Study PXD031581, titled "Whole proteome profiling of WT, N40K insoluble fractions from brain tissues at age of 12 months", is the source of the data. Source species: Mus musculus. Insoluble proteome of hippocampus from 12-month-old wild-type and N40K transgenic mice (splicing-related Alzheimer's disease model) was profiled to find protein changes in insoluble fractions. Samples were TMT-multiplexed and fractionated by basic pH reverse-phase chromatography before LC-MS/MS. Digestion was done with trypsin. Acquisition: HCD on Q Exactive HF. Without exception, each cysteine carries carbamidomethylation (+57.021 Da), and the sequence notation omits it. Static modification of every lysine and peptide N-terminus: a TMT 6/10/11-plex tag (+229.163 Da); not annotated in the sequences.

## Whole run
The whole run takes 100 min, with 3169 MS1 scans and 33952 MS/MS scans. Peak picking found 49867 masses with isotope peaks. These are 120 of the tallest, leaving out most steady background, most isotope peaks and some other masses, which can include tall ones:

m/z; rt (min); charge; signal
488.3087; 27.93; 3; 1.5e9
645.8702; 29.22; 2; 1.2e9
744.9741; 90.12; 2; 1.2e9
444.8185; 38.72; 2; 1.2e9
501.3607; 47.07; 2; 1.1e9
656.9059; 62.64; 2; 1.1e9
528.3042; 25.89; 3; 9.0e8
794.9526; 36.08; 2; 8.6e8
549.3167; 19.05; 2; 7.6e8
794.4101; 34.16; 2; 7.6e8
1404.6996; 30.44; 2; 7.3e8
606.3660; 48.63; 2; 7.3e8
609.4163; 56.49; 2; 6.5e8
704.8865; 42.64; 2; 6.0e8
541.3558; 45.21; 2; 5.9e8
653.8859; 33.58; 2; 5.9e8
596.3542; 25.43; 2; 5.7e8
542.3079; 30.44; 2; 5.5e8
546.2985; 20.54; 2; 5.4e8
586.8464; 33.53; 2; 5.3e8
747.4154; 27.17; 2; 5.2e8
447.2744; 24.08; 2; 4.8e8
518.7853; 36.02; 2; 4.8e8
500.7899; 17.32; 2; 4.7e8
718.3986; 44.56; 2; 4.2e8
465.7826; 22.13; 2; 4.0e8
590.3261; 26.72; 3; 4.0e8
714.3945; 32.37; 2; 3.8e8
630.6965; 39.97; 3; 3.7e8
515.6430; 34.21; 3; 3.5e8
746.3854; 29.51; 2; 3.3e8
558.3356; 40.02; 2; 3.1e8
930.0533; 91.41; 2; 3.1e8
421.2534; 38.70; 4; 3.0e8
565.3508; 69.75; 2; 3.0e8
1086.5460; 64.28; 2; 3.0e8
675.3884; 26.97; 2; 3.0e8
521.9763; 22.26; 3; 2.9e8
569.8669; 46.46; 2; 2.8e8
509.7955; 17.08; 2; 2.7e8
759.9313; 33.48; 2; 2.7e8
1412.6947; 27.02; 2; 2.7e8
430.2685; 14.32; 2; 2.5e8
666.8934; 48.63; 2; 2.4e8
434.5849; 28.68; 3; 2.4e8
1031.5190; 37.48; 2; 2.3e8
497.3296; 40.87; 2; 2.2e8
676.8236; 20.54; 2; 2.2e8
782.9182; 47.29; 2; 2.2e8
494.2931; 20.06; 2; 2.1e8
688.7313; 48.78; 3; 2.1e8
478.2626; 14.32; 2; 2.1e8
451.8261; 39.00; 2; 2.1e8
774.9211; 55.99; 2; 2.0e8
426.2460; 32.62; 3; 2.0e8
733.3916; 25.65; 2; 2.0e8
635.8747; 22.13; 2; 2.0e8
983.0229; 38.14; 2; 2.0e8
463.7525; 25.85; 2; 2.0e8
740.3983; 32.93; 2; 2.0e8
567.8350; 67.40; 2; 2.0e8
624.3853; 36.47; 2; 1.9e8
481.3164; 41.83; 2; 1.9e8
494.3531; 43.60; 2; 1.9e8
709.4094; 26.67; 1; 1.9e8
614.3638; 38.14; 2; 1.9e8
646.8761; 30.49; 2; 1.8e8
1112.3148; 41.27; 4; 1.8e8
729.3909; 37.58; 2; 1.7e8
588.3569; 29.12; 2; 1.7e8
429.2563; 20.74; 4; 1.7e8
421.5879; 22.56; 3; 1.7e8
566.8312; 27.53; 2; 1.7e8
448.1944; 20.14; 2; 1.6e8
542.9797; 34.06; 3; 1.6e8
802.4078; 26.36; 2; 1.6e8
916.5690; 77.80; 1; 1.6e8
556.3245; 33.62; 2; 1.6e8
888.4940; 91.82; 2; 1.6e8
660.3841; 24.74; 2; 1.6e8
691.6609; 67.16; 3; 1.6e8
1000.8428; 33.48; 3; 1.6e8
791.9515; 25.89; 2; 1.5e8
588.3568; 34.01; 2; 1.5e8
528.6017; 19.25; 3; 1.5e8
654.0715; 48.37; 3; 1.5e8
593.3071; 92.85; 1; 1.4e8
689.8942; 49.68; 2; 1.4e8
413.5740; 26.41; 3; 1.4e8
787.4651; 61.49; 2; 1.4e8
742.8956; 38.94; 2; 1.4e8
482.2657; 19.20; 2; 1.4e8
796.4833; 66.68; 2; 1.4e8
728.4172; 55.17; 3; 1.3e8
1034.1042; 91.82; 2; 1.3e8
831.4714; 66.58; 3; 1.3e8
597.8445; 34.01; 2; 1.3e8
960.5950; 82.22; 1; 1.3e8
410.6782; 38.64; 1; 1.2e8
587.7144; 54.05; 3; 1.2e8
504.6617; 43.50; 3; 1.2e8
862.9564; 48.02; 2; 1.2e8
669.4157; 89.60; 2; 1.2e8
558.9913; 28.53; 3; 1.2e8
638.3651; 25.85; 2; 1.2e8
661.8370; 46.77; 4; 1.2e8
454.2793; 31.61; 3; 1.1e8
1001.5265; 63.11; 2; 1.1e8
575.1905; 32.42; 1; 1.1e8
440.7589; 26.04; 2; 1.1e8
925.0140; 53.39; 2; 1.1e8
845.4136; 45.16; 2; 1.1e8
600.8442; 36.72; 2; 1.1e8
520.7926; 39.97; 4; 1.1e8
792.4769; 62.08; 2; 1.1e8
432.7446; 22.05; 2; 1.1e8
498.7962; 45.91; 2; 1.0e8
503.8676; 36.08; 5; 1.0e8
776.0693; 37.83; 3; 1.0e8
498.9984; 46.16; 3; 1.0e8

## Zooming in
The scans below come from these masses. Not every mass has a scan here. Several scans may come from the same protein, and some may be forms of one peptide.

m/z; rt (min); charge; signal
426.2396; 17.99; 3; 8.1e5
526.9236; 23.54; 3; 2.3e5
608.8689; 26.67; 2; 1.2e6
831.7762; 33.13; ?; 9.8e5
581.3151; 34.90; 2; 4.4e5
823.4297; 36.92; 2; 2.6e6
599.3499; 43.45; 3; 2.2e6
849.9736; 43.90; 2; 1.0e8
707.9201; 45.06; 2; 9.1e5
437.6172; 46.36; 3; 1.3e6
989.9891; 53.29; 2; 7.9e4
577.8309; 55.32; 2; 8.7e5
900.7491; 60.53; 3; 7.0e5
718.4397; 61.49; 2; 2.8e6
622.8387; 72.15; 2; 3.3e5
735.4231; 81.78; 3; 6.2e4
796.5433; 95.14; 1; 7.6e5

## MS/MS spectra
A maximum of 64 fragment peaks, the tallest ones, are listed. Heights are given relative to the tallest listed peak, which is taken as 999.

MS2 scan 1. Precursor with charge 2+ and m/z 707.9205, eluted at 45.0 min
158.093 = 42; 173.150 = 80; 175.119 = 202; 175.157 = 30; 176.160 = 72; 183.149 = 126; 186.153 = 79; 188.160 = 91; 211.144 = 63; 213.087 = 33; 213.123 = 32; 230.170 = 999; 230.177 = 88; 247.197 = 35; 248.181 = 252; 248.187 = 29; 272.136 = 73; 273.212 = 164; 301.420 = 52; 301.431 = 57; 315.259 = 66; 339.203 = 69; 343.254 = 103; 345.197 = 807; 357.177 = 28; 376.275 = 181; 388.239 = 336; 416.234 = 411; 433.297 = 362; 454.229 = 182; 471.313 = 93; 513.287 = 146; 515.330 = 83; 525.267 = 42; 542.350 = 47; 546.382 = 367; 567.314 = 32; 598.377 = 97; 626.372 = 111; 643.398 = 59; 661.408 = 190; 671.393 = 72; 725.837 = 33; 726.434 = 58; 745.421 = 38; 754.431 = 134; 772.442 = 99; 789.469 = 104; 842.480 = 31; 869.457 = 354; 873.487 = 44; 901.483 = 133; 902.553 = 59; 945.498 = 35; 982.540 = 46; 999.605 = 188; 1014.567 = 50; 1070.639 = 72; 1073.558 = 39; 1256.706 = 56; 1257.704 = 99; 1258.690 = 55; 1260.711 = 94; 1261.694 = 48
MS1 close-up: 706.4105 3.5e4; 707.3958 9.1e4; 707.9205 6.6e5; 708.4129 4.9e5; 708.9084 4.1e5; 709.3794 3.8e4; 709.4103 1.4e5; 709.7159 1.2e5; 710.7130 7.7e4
Peak labels: 183.149 is internal PL-CO; 211.144 is internal PL; 230.170 is tag ion; 339.203 is internal PLQ; 345.197 is b1; 357.177 is internal LQD; 376.275 is y1; 388.239 is a2; 416.234 is b2; 433.297 is y2; 454.229 is internal PLQD; 513.287 is b3; 546.382 is y3; 567.314 is internal PLQDI; 598.377 is a4; 626.372 is b4; 643.398 is y4-H2O; 661.408 is y4; 726.434 is a5; 754.431 is b5; 772.442 is y5-NH3; 789.469 is y5; 869.457 is b6; 902.553 is y6; 982.540 is b7; 999.605 is y7; 1070.639 is y8
Matches:
* DAPLQDIGK, 0.99
Probably mixed in: LQAETELINR (2+), giving 175.119 is y1; 471.313 is b2; 515.330 is y4; 542.350 is b3; 671.393 is b4; 745.421 is y6; 901.483 is b6; 945.498 is y8; 1014.567 is b7; 1073.558 is y9

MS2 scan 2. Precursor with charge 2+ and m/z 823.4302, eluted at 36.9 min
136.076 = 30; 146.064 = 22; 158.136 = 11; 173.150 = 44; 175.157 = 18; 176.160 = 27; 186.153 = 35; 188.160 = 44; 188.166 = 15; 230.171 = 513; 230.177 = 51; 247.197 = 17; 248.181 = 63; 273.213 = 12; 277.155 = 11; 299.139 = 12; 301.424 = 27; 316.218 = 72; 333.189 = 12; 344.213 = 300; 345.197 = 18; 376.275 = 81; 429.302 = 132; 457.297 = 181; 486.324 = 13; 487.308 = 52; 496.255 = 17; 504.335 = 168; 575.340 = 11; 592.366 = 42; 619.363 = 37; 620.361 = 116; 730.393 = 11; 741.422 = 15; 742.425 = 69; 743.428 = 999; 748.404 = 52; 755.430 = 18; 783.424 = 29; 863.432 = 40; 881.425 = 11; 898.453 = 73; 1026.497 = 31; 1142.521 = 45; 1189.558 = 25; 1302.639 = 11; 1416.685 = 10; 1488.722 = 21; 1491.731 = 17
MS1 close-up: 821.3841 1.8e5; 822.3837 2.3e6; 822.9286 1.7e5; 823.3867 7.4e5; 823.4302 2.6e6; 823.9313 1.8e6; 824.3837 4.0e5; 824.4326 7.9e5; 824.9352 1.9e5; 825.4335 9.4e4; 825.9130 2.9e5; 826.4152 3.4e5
Peak labels: 136.076 is Imm-Y; 230.171 is tag ion; 277.155 is internal LY; 316.218 is a1; 344.213 is b1; 376.275 is y1; 429.302 is a2; 457.297 is b2; 486.324 is y2-H2O; 487.308 is y2-NH3; 504.335 is y2; 592.366 is a3; 619.363 is y3; 620.361 is b3; 730.393 is y4-H2O; 748.404 is y4; 755.430 is a4; 783.424 is b4; 863.432 is y5; 881.425 is b5-NH3; 898.453 is b5; 1026.497 is y6; 1142.521 is b7; 1189.558 is y7; 1302.639 is y8
Matches:
* NLYYDEDQK, 0.99

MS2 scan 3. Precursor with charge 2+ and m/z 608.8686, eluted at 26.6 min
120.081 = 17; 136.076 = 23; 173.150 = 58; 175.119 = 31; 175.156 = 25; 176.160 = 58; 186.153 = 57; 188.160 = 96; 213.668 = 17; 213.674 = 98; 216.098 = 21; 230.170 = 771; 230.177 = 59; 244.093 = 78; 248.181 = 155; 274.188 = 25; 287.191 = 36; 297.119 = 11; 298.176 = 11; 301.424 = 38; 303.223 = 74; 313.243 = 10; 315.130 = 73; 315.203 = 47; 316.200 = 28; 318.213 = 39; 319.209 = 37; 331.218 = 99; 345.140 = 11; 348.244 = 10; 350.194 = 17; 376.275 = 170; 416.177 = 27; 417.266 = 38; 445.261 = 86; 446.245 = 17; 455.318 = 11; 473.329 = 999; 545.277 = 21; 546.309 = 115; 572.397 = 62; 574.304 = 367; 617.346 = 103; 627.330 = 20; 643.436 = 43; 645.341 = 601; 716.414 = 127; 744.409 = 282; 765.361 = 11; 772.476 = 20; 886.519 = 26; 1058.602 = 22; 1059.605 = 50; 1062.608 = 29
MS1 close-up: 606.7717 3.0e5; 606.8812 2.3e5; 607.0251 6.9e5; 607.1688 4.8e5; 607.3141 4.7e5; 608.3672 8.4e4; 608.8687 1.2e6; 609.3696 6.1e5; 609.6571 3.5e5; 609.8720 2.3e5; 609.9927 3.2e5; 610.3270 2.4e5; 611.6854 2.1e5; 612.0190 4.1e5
Peak labels: 216.098 is internal NE-CO; 230.170 is tag ion; 244.093 is internal NE; 297.119 is internal NEA-H2O; 303.223 is a1; 315.130 is internal NEA; 331.218 is b1; 376.275 is y1; 417.266 is a2; 445.261 is b2; 455.318 is y2-H2O; 473.329 is y2; 546.309 is a3; 572.397 is y3; 574.304 is b3; 617.346 is a4; 627.330 is b4-H2O; 643.436 is y4; 645.341 is b4; 716.414 is a5; 744.409 is b5; 772.476 is y5; 886.519 is y6
Matches:
* TNEAVPK, 0.99

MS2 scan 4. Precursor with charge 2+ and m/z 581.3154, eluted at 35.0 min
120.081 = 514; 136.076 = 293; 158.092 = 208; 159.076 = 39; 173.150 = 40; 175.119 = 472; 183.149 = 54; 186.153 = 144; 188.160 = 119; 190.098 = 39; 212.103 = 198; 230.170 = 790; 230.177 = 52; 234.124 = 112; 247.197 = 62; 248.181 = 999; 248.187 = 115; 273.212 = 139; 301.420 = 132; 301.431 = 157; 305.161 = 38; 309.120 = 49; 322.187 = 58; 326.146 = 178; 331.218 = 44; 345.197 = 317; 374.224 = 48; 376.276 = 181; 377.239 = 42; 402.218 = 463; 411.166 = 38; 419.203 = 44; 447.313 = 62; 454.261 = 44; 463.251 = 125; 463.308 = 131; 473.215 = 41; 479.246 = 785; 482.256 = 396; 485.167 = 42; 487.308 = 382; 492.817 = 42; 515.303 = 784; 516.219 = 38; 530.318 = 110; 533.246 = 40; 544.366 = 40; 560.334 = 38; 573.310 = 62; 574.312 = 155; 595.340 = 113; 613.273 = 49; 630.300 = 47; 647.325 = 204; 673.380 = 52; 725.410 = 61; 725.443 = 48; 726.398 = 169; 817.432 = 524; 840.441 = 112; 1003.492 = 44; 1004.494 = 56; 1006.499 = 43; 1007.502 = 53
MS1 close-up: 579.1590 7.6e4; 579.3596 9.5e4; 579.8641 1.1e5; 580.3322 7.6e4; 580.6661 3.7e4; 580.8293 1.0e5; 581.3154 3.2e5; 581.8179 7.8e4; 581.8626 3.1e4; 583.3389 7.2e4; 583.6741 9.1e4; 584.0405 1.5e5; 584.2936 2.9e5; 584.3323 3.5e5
Peak labels: 120.081 is Imm-F; 158.092 is y1-NH3; 175.119 is y1; 230.170 is tag ion; 305.161 is y2-NH3; 322.187 is y2; 326.146 is internal PNN; 345.197 is b1; 374.224 is a2; 402.218 is b2; 419.203 is y3-NH3; 473.215 is internal PNNF; 487.308 is a3; 515.303 is b3; 533.246 is y4-NH3; 630.300 is y5-NH3; 647.325 is y5; 726.398 is b5; 817.432 is y7; 840.441 is b6
Matches:
* DGLPNNFR, 0.99

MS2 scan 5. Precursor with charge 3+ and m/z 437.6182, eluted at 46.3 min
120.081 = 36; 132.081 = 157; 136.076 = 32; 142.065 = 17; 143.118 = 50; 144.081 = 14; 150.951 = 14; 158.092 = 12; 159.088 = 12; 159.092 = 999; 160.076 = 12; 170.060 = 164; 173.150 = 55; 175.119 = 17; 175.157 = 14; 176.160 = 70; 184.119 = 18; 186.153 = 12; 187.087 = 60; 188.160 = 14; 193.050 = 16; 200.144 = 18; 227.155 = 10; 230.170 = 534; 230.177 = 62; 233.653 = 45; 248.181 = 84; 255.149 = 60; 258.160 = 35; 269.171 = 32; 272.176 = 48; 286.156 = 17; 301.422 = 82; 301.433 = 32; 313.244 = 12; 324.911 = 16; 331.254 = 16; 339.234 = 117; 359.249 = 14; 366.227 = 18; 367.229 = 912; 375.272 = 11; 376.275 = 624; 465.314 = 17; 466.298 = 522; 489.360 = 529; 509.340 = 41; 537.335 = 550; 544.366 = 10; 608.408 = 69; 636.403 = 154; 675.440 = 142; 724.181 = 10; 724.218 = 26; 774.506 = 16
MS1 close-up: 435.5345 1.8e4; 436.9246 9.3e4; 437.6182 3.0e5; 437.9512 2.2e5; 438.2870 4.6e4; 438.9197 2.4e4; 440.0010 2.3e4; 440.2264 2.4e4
Peak labels: 159.092 is Imm-W; 184.119 is b1(2+); 230.170 is tag ion; 233.653 is b2(2+); 258.160 is internal VW-CO; 269.171 is b3(2+); 286.156 is internal VW; 339.234 is a1; 359.249 is y1-NH3; 367.229 is b1; 376.275 is y1; 466.298 is b2; 489.360 is y2; 509.340 is a3; 537.335 is b3; 608.408 is a4; 636.403 is b4; 675.440 is y3; 774.506 is y4
Matches:
* HVAVWLK, 0.99

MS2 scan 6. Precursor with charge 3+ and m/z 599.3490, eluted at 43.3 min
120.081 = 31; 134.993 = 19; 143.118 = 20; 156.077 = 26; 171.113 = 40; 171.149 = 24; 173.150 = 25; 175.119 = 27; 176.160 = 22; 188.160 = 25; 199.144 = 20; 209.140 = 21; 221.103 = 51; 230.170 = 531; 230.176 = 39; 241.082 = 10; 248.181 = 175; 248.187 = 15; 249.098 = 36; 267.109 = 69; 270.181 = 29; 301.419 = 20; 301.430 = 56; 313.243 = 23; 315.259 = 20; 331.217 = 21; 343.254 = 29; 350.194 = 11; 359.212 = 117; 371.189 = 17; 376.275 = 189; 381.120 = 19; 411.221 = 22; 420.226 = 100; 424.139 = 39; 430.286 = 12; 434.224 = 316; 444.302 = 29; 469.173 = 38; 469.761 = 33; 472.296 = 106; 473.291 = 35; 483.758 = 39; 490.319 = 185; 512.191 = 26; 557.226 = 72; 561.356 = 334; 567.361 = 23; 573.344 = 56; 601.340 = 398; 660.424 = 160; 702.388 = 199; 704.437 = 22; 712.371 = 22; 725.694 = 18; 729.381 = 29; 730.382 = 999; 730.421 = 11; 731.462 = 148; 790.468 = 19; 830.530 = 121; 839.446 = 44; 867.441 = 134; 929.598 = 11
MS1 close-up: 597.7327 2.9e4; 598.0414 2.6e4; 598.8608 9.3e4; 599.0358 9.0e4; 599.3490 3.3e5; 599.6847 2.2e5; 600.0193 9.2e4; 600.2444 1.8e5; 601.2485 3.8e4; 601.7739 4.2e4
Peak labels: 143.118 is internal VA-CO; 171.113 is internal VA; 171.149 is internal VV-CO; 199.144 is internal VV; 230.170 is tag ion; 249.098 is internal EH-H2O; 267.109 is internal EH; 270.181 is internal VVA; 331.217 is a1; 359.212 is b1; 376.275 is y1; 434.224 is b5(2+); 444.302 is a2; 472.296 is b2; 473.291 is y2-NH3; 483.758 is b6(2+); 490.319 is y2; 561.356 is y3; 573.344 is a3; 601.340 is b3; 660.424 is y4; 702.388 is a4; 712.371 is b4-H2O; 730.382 is b4; 731.462 is y5; 830.530 is y6; 839.446 is a5; 867.441 is b5; 929.598 is y7
Matches:
* ELEEHVVAVANK, 0.99

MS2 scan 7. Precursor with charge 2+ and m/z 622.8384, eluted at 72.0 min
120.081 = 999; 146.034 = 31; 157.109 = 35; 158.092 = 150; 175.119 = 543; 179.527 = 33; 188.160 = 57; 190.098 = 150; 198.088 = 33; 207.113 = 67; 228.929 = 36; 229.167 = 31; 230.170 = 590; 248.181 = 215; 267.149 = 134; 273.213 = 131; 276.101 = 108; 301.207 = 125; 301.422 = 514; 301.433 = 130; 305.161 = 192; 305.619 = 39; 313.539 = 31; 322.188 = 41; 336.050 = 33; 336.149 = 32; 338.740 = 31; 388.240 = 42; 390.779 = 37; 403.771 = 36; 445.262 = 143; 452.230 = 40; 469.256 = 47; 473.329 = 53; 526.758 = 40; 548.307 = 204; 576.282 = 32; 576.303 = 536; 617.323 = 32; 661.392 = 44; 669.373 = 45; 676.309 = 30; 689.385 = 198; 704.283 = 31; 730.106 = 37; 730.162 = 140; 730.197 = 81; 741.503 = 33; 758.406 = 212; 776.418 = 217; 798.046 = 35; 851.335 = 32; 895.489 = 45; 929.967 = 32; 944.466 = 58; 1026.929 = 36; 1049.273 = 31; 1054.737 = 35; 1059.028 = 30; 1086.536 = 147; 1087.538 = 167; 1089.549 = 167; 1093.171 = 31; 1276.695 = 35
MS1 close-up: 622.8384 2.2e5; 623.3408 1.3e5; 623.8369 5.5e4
Peak labels: 120.081 is Imm-F; 157.109 is y1-H2O; 158.092 is y1-NH3; 175.119 is y1; 230.170 is tag ion; 273.213 is a1; 276.101 is internal SGM; 301.207 is b1; 305.161 is y2-NH3; 322.188 is y2; 388.240 is b2; 445.262 is b3; 452.230 is y3-NH3; 469.256 is y3; 548.307 is a4; 576.303 is b4; 661.392 is a5; 669.373 is y5; 689.385 is b5; 758.406 is b6-H2O; 776.418 is b6; 944.466 is y8
Matches:
* ASGMLSFFR, 0.99

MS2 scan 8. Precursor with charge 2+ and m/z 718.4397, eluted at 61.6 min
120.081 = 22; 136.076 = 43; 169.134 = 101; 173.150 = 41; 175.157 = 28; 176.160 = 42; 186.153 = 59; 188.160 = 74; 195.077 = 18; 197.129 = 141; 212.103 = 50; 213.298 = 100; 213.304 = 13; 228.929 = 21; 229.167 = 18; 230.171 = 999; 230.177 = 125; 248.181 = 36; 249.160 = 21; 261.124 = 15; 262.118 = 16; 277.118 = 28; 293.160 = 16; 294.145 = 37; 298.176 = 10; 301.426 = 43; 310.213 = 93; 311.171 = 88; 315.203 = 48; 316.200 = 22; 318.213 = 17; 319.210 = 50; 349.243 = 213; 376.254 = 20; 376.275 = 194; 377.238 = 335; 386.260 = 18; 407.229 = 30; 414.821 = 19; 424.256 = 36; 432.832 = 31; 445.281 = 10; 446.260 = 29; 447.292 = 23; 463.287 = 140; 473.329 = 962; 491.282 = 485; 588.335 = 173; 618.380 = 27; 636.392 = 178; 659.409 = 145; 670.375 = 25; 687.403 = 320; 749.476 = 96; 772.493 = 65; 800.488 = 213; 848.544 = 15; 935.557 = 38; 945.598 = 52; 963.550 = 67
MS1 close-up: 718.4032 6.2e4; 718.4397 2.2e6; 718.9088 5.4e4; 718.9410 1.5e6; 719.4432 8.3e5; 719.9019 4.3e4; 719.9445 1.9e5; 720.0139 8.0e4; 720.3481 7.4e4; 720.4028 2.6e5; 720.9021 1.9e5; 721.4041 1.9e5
Peak labels: 120.081 is Imm-F; 136.076 is Imm-Y; 169.134 is internal PV-CO; 197.129 is internal PV; 212.103 is internal NP; 230.171 is tag ion; 261.124 is internal YP; 310.213 is internal PVL; 311.171 is internal NPV; 349.243 is a1; 376.275 is y1; 377.238 is b1; 424.256 is internal NPVL; 463.287 is a2; 473.329 is y2; 491.282 is b2; 588.335 is b3; 618.380 is y3-H2O; 636.392 is y3; 659.409 is a4; 670.375 is b4-NH3; 687.403 is b4; 749.476 is y4; 772.493 is a5; 800.488 is b5; 848.544 is y5; 935.557 is a6; 945.598 is y6; 963.550 is b6
Matches:
* FNPVLYPK, 0.99

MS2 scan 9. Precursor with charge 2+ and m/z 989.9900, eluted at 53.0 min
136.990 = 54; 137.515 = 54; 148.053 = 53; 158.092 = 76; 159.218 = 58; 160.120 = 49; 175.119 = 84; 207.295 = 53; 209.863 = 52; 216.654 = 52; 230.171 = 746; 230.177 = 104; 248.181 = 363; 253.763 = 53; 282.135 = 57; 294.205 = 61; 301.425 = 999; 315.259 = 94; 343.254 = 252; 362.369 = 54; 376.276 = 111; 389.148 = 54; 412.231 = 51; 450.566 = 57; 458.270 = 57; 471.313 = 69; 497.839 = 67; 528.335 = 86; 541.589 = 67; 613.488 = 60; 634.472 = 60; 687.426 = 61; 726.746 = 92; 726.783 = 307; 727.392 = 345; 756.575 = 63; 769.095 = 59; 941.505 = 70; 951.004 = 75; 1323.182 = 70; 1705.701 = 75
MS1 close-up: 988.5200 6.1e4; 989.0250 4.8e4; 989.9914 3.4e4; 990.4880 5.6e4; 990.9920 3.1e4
Peak labels: no ion series assigned
Matches: no peptide assigned

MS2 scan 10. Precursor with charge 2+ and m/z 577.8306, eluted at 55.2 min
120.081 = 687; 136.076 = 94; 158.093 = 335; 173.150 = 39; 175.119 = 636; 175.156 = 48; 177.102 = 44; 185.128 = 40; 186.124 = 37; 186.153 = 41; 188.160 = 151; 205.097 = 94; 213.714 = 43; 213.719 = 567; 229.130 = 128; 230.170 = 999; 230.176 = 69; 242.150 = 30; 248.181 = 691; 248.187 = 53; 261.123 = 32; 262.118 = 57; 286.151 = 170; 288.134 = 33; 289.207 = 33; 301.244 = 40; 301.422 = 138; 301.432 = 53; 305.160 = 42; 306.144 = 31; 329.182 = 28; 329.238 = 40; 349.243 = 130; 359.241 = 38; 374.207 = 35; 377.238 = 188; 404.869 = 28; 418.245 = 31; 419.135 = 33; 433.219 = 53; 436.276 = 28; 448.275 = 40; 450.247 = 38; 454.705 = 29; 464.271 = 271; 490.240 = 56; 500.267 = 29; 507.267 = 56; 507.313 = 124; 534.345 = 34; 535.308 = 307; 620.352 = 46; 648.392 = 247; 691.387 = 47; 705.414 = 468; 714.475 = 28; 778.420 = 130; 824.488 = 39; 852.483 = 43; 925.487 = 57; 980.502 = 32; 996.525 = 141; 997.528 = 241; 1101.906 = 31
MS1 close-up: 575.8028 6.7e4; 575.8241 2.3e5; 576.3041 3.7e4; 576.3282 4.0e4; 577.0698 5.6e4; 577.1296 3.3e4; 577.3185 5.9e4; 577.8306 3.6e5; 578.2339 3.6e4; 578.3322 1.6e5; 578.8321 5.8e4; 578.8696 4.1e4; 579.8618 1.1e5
Peak labels: 120.081 is Imm-F; 158.093 is y1-NH3; 175.119 is y1; 177.102 is internal GF-CO; 185.128 is internal AL; 205.097 is internal GF; 229.130 is y2-NH3; 230.170 is tag ion; 242.150 is internal ALG; 262.118 is internal GFG; 286.151 is y3-NH3; 329.182 is internal SALG; 349.243 is a1; 377.238 is b1; 433.219 is y4-NH3; 436.276 is a2; 450.247 is y4; 464.271 is b2; 490.240 is y5-NH3; 507.267 is y5; 507.313 is a3; 535.308 is b3; 620.352 is y6; 648.392 is b4; 691.387 is y7; 705.414 is b5; 778.420 is y8; 824.488 is a6; 852.483 is b6
Matches:
* FSALGFGAR, 0.99

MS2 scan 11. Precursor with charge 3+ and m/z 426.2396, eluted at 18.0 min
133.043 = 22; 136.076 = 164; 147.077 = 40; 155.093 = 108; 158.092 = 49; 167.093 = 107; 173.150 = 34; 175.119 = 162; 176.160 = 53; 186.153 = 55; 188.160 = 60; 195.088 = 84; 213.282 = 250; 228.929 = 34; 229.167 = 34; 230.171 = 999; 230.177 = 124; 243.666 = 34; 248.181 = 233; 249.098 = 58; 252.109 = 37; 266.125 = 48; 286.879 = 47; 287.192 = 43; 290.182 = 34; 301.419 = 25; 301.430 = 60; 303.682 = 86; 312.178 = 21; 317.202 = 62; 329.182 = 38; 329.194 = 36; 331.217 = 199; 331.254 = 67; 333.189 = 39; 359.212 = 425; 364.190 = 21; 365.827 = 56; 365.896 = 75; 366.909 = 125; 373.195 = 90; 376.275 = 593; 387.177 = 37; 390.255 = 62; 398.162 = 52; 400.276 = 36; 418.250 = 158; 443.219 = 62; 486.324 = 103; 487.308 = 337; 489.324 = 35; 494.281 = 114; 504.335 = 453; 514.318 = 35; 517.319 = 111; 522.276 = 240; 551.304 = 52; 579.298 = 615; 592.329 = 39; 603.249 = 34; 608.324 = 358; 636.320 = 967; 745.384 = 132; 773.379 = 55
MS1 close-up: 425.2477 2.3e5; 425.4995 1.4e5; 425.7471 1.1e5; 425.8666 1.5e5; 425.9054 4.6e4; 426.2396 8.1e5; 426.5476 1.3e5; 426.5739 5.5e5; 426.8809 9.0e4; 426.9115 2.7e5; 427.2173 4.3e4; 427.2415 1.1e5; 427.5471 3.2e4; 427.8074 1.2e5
Peak labels: 136.076 is Imm-Y; 167.093 is internal GH-CO; 195.088 is internal GH; 230.171 is tag ion; 252.109 is internal GGH; 266.125 is internal HQ; 331.217 is a1; 359.212 is b1; 376.275 is y1; 486.324 is y2-H2O; 487.308 is y2-NH3; 494.281 is a2; 504.335 is y2; 522.276 is b2; 551.304 is a3; 579.298 is b3; 608.324 is a4; 636.320 is b4; 745.384 is a5; 773.379 is b5
Matches:
* EYGGHQK, 0.99

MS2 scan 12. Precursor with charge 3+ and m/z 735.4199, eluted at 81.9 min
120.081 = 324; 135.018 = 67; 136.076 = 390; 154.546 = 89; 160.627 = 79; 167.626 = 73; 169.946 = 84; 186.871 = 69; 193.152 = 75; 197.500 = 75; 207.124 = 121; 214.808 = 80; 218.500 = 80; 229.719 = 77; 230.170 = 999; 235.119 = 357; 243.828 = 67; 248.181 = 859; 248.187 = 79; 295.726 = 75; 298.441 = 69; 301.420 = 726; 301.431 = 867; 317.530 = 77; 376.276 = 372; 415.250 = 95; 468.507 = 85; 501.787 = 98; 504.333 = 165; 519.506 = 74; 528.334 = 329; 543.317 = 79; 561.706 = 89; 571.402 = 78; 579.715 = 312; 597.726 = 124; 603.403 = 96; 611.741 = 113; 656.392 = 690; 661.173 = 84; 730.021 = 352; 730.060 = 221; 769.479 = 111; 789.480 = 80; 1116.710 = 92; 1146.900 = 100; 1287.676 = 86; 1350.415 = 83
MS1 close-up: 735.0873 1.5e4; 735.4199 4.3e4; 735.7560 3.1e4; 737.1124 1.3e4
Peak labels: 120.081 is Imm-F; 136.076 is Imm-Y; 230.170 is tag ion; 376.276 is y1; 415.250 is b2; 504.333 is y2; 528.334 is b3; 603.403 is y3; 656.392 is b4; 769.479 is b5; 789.480 is y4
Matches:
* GQLQIFTYPHWVQK with an M+1 precursor, 0.99

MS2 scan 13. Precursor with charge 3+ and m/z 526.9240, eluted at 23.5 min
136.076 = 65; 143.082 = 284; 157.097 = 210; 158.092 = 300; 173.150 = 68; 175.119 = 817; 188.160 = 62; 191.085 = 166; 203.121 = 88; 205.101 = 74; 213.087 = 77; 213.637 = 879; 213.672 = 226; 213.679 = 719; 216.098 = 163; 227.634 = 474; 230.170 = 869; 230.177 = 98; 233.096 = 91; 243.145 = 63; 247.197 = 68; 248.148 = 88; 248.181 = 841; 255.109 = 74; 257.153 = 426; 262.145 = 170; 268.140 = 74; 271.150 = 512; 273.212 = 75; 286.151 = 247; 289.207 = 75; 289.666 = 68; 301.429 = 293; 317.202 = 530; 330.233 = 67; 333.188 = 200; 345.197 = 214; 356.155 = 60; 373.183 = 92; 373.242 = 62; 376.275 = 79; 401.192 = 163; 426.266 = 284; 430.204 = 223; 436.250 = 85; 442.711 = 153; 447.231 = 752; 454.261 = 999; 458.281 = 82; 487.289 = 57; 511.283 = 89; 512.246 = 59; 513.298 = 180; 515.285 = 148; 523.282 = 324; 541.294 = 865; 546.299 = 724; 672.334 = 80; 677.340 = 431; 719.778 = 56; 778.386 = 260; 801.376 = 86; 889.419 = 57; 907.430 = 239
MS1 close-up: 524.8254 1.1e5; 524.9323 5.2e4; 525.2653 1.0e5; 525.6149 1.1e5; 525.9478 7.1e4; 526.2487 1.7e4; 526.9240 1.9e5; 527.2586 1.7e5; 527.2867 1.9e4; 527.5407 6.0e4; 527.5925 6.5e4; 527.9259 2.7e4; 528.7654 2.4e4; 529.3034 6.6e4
Peak labels: 157.097 is internal VG; 158.092 is y1-NH3; 175.119 is y1; 205.101 is internal TM-CO; 216.098 is internal SQ; 227.634 is b2(2+); 230.170 is tag ion; 233.096 is internal TM; 262.145 is b3-H2O(2+); 271.150 is b3(2+); 286.151 is y2-NH3; 289.207 is a1; 317.202 is b1; 373.183 is y3-NH3; 401.192 is b5(2+); 426.266 is a2; 430.204 is y4-NH3; 436.250 is b2-H2O; 442.711 is b6-H2O(2+); 447.231 is y4; 454.261 is b2; 513.298 is a3; 523.282 is b3-H2O; 541.294 is b3; 546.299 is y5; 672.334 is b4; 677.340 is y6; 778.386 is y7; 801.376 is b5; 889.419 is y8-H2O; 907.430 is y8
Matches:
* SHSMETMVGSQR, 0.99

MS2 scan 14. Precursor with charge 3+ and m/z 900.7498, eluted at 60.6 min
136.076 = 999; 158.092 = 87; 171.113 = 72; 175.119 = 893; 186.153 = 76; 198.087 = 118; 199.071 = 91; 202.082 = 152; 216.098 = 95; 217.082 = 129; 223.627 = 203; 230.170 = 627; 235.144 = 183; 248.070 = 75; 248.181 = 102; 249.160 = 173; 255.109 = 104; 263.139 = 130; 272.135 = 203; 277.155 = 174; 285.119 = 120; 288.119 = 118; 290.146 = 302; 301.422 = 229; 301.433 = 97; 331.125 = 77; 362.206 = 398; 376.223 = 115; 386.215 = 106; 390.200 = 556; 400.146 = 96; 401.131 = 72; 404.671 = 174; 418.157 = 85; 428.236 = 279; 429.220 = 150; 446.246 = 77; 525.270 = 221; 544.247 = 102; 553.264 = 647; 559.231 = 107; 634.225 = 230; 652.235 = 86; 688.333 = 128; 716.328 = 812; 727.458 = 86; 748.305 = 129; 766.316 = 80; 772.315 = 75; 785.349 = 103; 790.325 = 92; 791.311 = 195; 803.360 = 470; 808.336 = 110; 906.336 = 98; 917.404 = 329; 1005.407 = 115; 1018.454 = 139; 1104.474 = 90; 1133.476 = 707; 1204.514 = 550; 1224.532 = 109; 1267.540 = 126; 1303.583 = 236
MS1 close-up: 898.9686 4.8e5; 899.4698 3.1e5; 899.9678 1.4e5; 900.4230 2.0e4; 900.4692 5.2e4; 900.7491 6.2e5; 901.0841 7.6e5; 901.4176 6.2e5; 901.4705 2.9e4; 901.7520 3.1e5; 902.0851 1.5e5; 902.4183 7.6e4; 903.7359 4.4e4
Peak labels: 136.076 is Imm-Y; 158.092 is y1-NH3; 171.113 is internal AV; 175.119 is y1; 198.087 is internal NT-H2O; 199.071 is internal TD-H2O; 202.082 is internal SN; 216.098 is internal NT; 217.082 is internal TD; 223.627 is y3(2+); 230.170 is tag ion; 235.144 is internal YV-CO; 248.070 is internal SC; 249.160 is internal IY-CO; 263.139 is internal YV; 272.135 is y2-H2O; 277.155 is internal IY; 288.119 is internal TDA; 290.146 is y2; 331.125 is internal NTD; 362.206 is a1; 376.223 is internal VIY; 390.200 is b1; 404.671 is y6(2+); 418.157 is internal SNTD; 428.236 is y3-H2O; 429.220 is y3-NH3; 446.246 is y3; 525.270 is a2; 544.247 is y4-NH3; 553.264 is b2; 688.333 is a3; 716.328 is b3; 785.349 is b4-H2O; 790.325 is y6-H2O; 791.311 is y6-NH3; 803.360 is b4; 808.336 is y6; 906.336 is y7-NH3; 917.404 is b5; 1005.407 is y8-NH3; 1018.454 is b6; 1104.474 is y9-NH3; 1133.476 is b7; 1204.514 is b8; 1267.540 is y10-NH3; 1303.583 is b9
Matches:
* CYYSNTDAVIYVVDSCDRDR, 0.99

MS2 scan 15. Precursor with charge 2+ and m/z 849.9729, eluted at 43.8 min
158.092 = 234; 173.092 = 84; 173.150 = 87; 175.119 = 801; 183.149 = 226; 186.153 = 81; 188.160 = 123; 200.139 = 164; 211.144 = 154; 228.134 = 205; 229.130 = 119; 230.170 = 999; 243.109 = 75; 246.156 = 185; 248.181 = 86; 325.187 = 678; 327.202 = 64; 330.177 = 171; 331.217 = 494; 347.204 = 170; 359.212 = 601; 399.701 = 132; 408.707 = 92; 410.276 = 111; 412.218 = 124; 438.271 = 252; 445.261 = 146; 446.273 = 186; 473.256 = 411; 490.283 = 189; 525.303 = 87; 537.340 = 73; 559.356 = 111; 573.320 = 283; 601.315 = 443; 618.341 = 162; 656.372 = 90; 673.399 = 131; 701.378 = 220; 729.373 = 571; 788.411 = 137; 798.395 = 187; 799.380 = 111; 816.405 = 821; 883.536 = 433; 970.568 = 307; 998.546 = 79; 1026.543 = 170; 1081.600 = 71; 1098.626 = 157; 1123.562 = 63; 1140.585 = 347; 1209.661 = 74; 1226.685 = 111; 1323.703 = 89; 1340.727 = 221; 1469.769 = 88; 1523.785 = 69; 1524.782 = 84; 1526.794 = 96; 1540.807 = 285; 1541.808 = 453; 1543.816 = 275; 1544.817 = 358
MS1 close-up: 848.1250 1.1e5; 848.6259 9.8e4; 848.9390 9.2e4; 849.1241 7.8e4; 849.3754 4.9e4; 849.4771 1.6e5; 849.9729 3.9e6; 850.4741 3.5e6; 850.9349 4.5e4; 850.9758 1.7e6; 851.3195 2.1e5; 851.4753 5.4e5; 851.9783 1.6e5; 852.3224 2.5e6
Peak labels: 158.092 is y1-NH3; 173.092 is internal TA; 175.119 is y1; 183.149 is internal PI-CO; 200.139 is internal IN-CO; 211.144 is internal PI; 228.134 is internal IN; 229.130 is y2-NH3; 230.170 is tag ion; 243.109 is internal NQ; 246.156 is y2; 325.187 is internal PIN; 327.202 is internal NIV; 330.177 is y3-NH3; 331.217 is a1; 347.204 is y3; 359.212 is b1; 412.218 is internal SPIN; 438.271 is internal PINI; 445.261 is a2; 446.273 is y4; 473.256 is b2; 537.340 is internal PINIV; 559.356 is y5; 573.320 is a3; 601.315 is b3; 656.372 is y6-NH3; 673.399 is y6; 701.378 is a4; 729.373 is b4; 788.411 is a5; 798.395 is b5-H2O; 799.380 is b5-NH3; 816.405 is b5; 883.536 is y8; 970.568 is y9; 998.546 is a7; 1026.543 is b7; 1081.600 is y10-NH3; 1098.626 is y10; 1123.562 is b8-NH3; 1140.585 is b8; 1209.661 is y11-NH3; 1226.685 is y11; 1323.703 is y12-NH3; 1340.727 is y12
Matches:
* ENQQSPINIVTAR, 0.99

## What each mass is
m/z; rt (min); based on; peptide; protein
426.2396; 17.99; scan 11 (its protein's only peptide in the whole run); EYGGHQK; Mlst8 (rests on one peptide)
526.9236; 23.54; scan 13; SHSMETMVGSQR; Rap1gap2
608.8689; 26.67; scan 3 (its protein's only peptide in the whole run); TNEAVPK; Cntn5 (rests on one peptide)
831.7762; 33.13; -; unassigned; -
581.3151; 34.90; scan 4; DGLPNNFR; Trappc8
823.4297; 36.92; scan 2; NLYYDEDQK; Ca4
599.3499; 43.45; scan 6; ELEEHVVAVANK; Trappc8
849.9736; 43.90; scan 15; ENQQSPINIVTAR; Ca4
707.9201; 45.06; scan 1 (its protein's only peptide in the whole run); DAPLQDIGK; Nob1 (rests on one peptide)
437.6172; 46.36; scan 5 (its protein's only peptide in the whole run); HVAVWLK; Samd8 (rests on one peptide)
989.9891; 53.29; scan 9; unassigned; -
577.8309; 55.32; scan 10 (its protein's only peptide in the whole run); FSALGFGAR; Cpne7 (rests on one peptide)
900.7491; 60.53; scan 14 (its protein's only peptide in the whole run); CYYSNTDAVIYVVDSCDRDR; Arl1 (rests on one peptide)
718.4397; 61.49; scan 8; FNPVLYPK; Rap1gap2
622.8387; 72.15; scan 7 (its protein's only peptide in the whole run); ASGMLSFFR; Pikfyve (rests on one peptide)
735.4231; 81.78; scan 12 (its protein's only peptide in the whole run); GQLQIFTYPHWVQK with an M+1 precursor; Cntn5 (rests on one peptide)
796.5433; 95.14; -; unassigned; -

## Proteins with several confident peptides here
- Scans 2 and 15: 2 peptides of Carbonic anhydrase 4 (Ca4, Q64444). These scans cover residues 47-59 and 248-256 of its 305 residues.
- Scans 3 and 12: 2 peptides of Contactin-5 (Cntn5, P68500). These scans cover residues 381-394 and 767-773 of its 1098 residues.
- Scans 4 and 6: 2 peptides of Trafficking protein particle complex 8 (Trappc8, A0A286YCX6). These scans cover residues 290-297 and 712-723 of its 1437 residues.
- Scans 8 and 13: 2 peptides of Rap1 GTPase-activating protein 2 (Rap1gap2, Q5SVL6). These scans cover residues 217-224 and 486-497 of its 712 residues.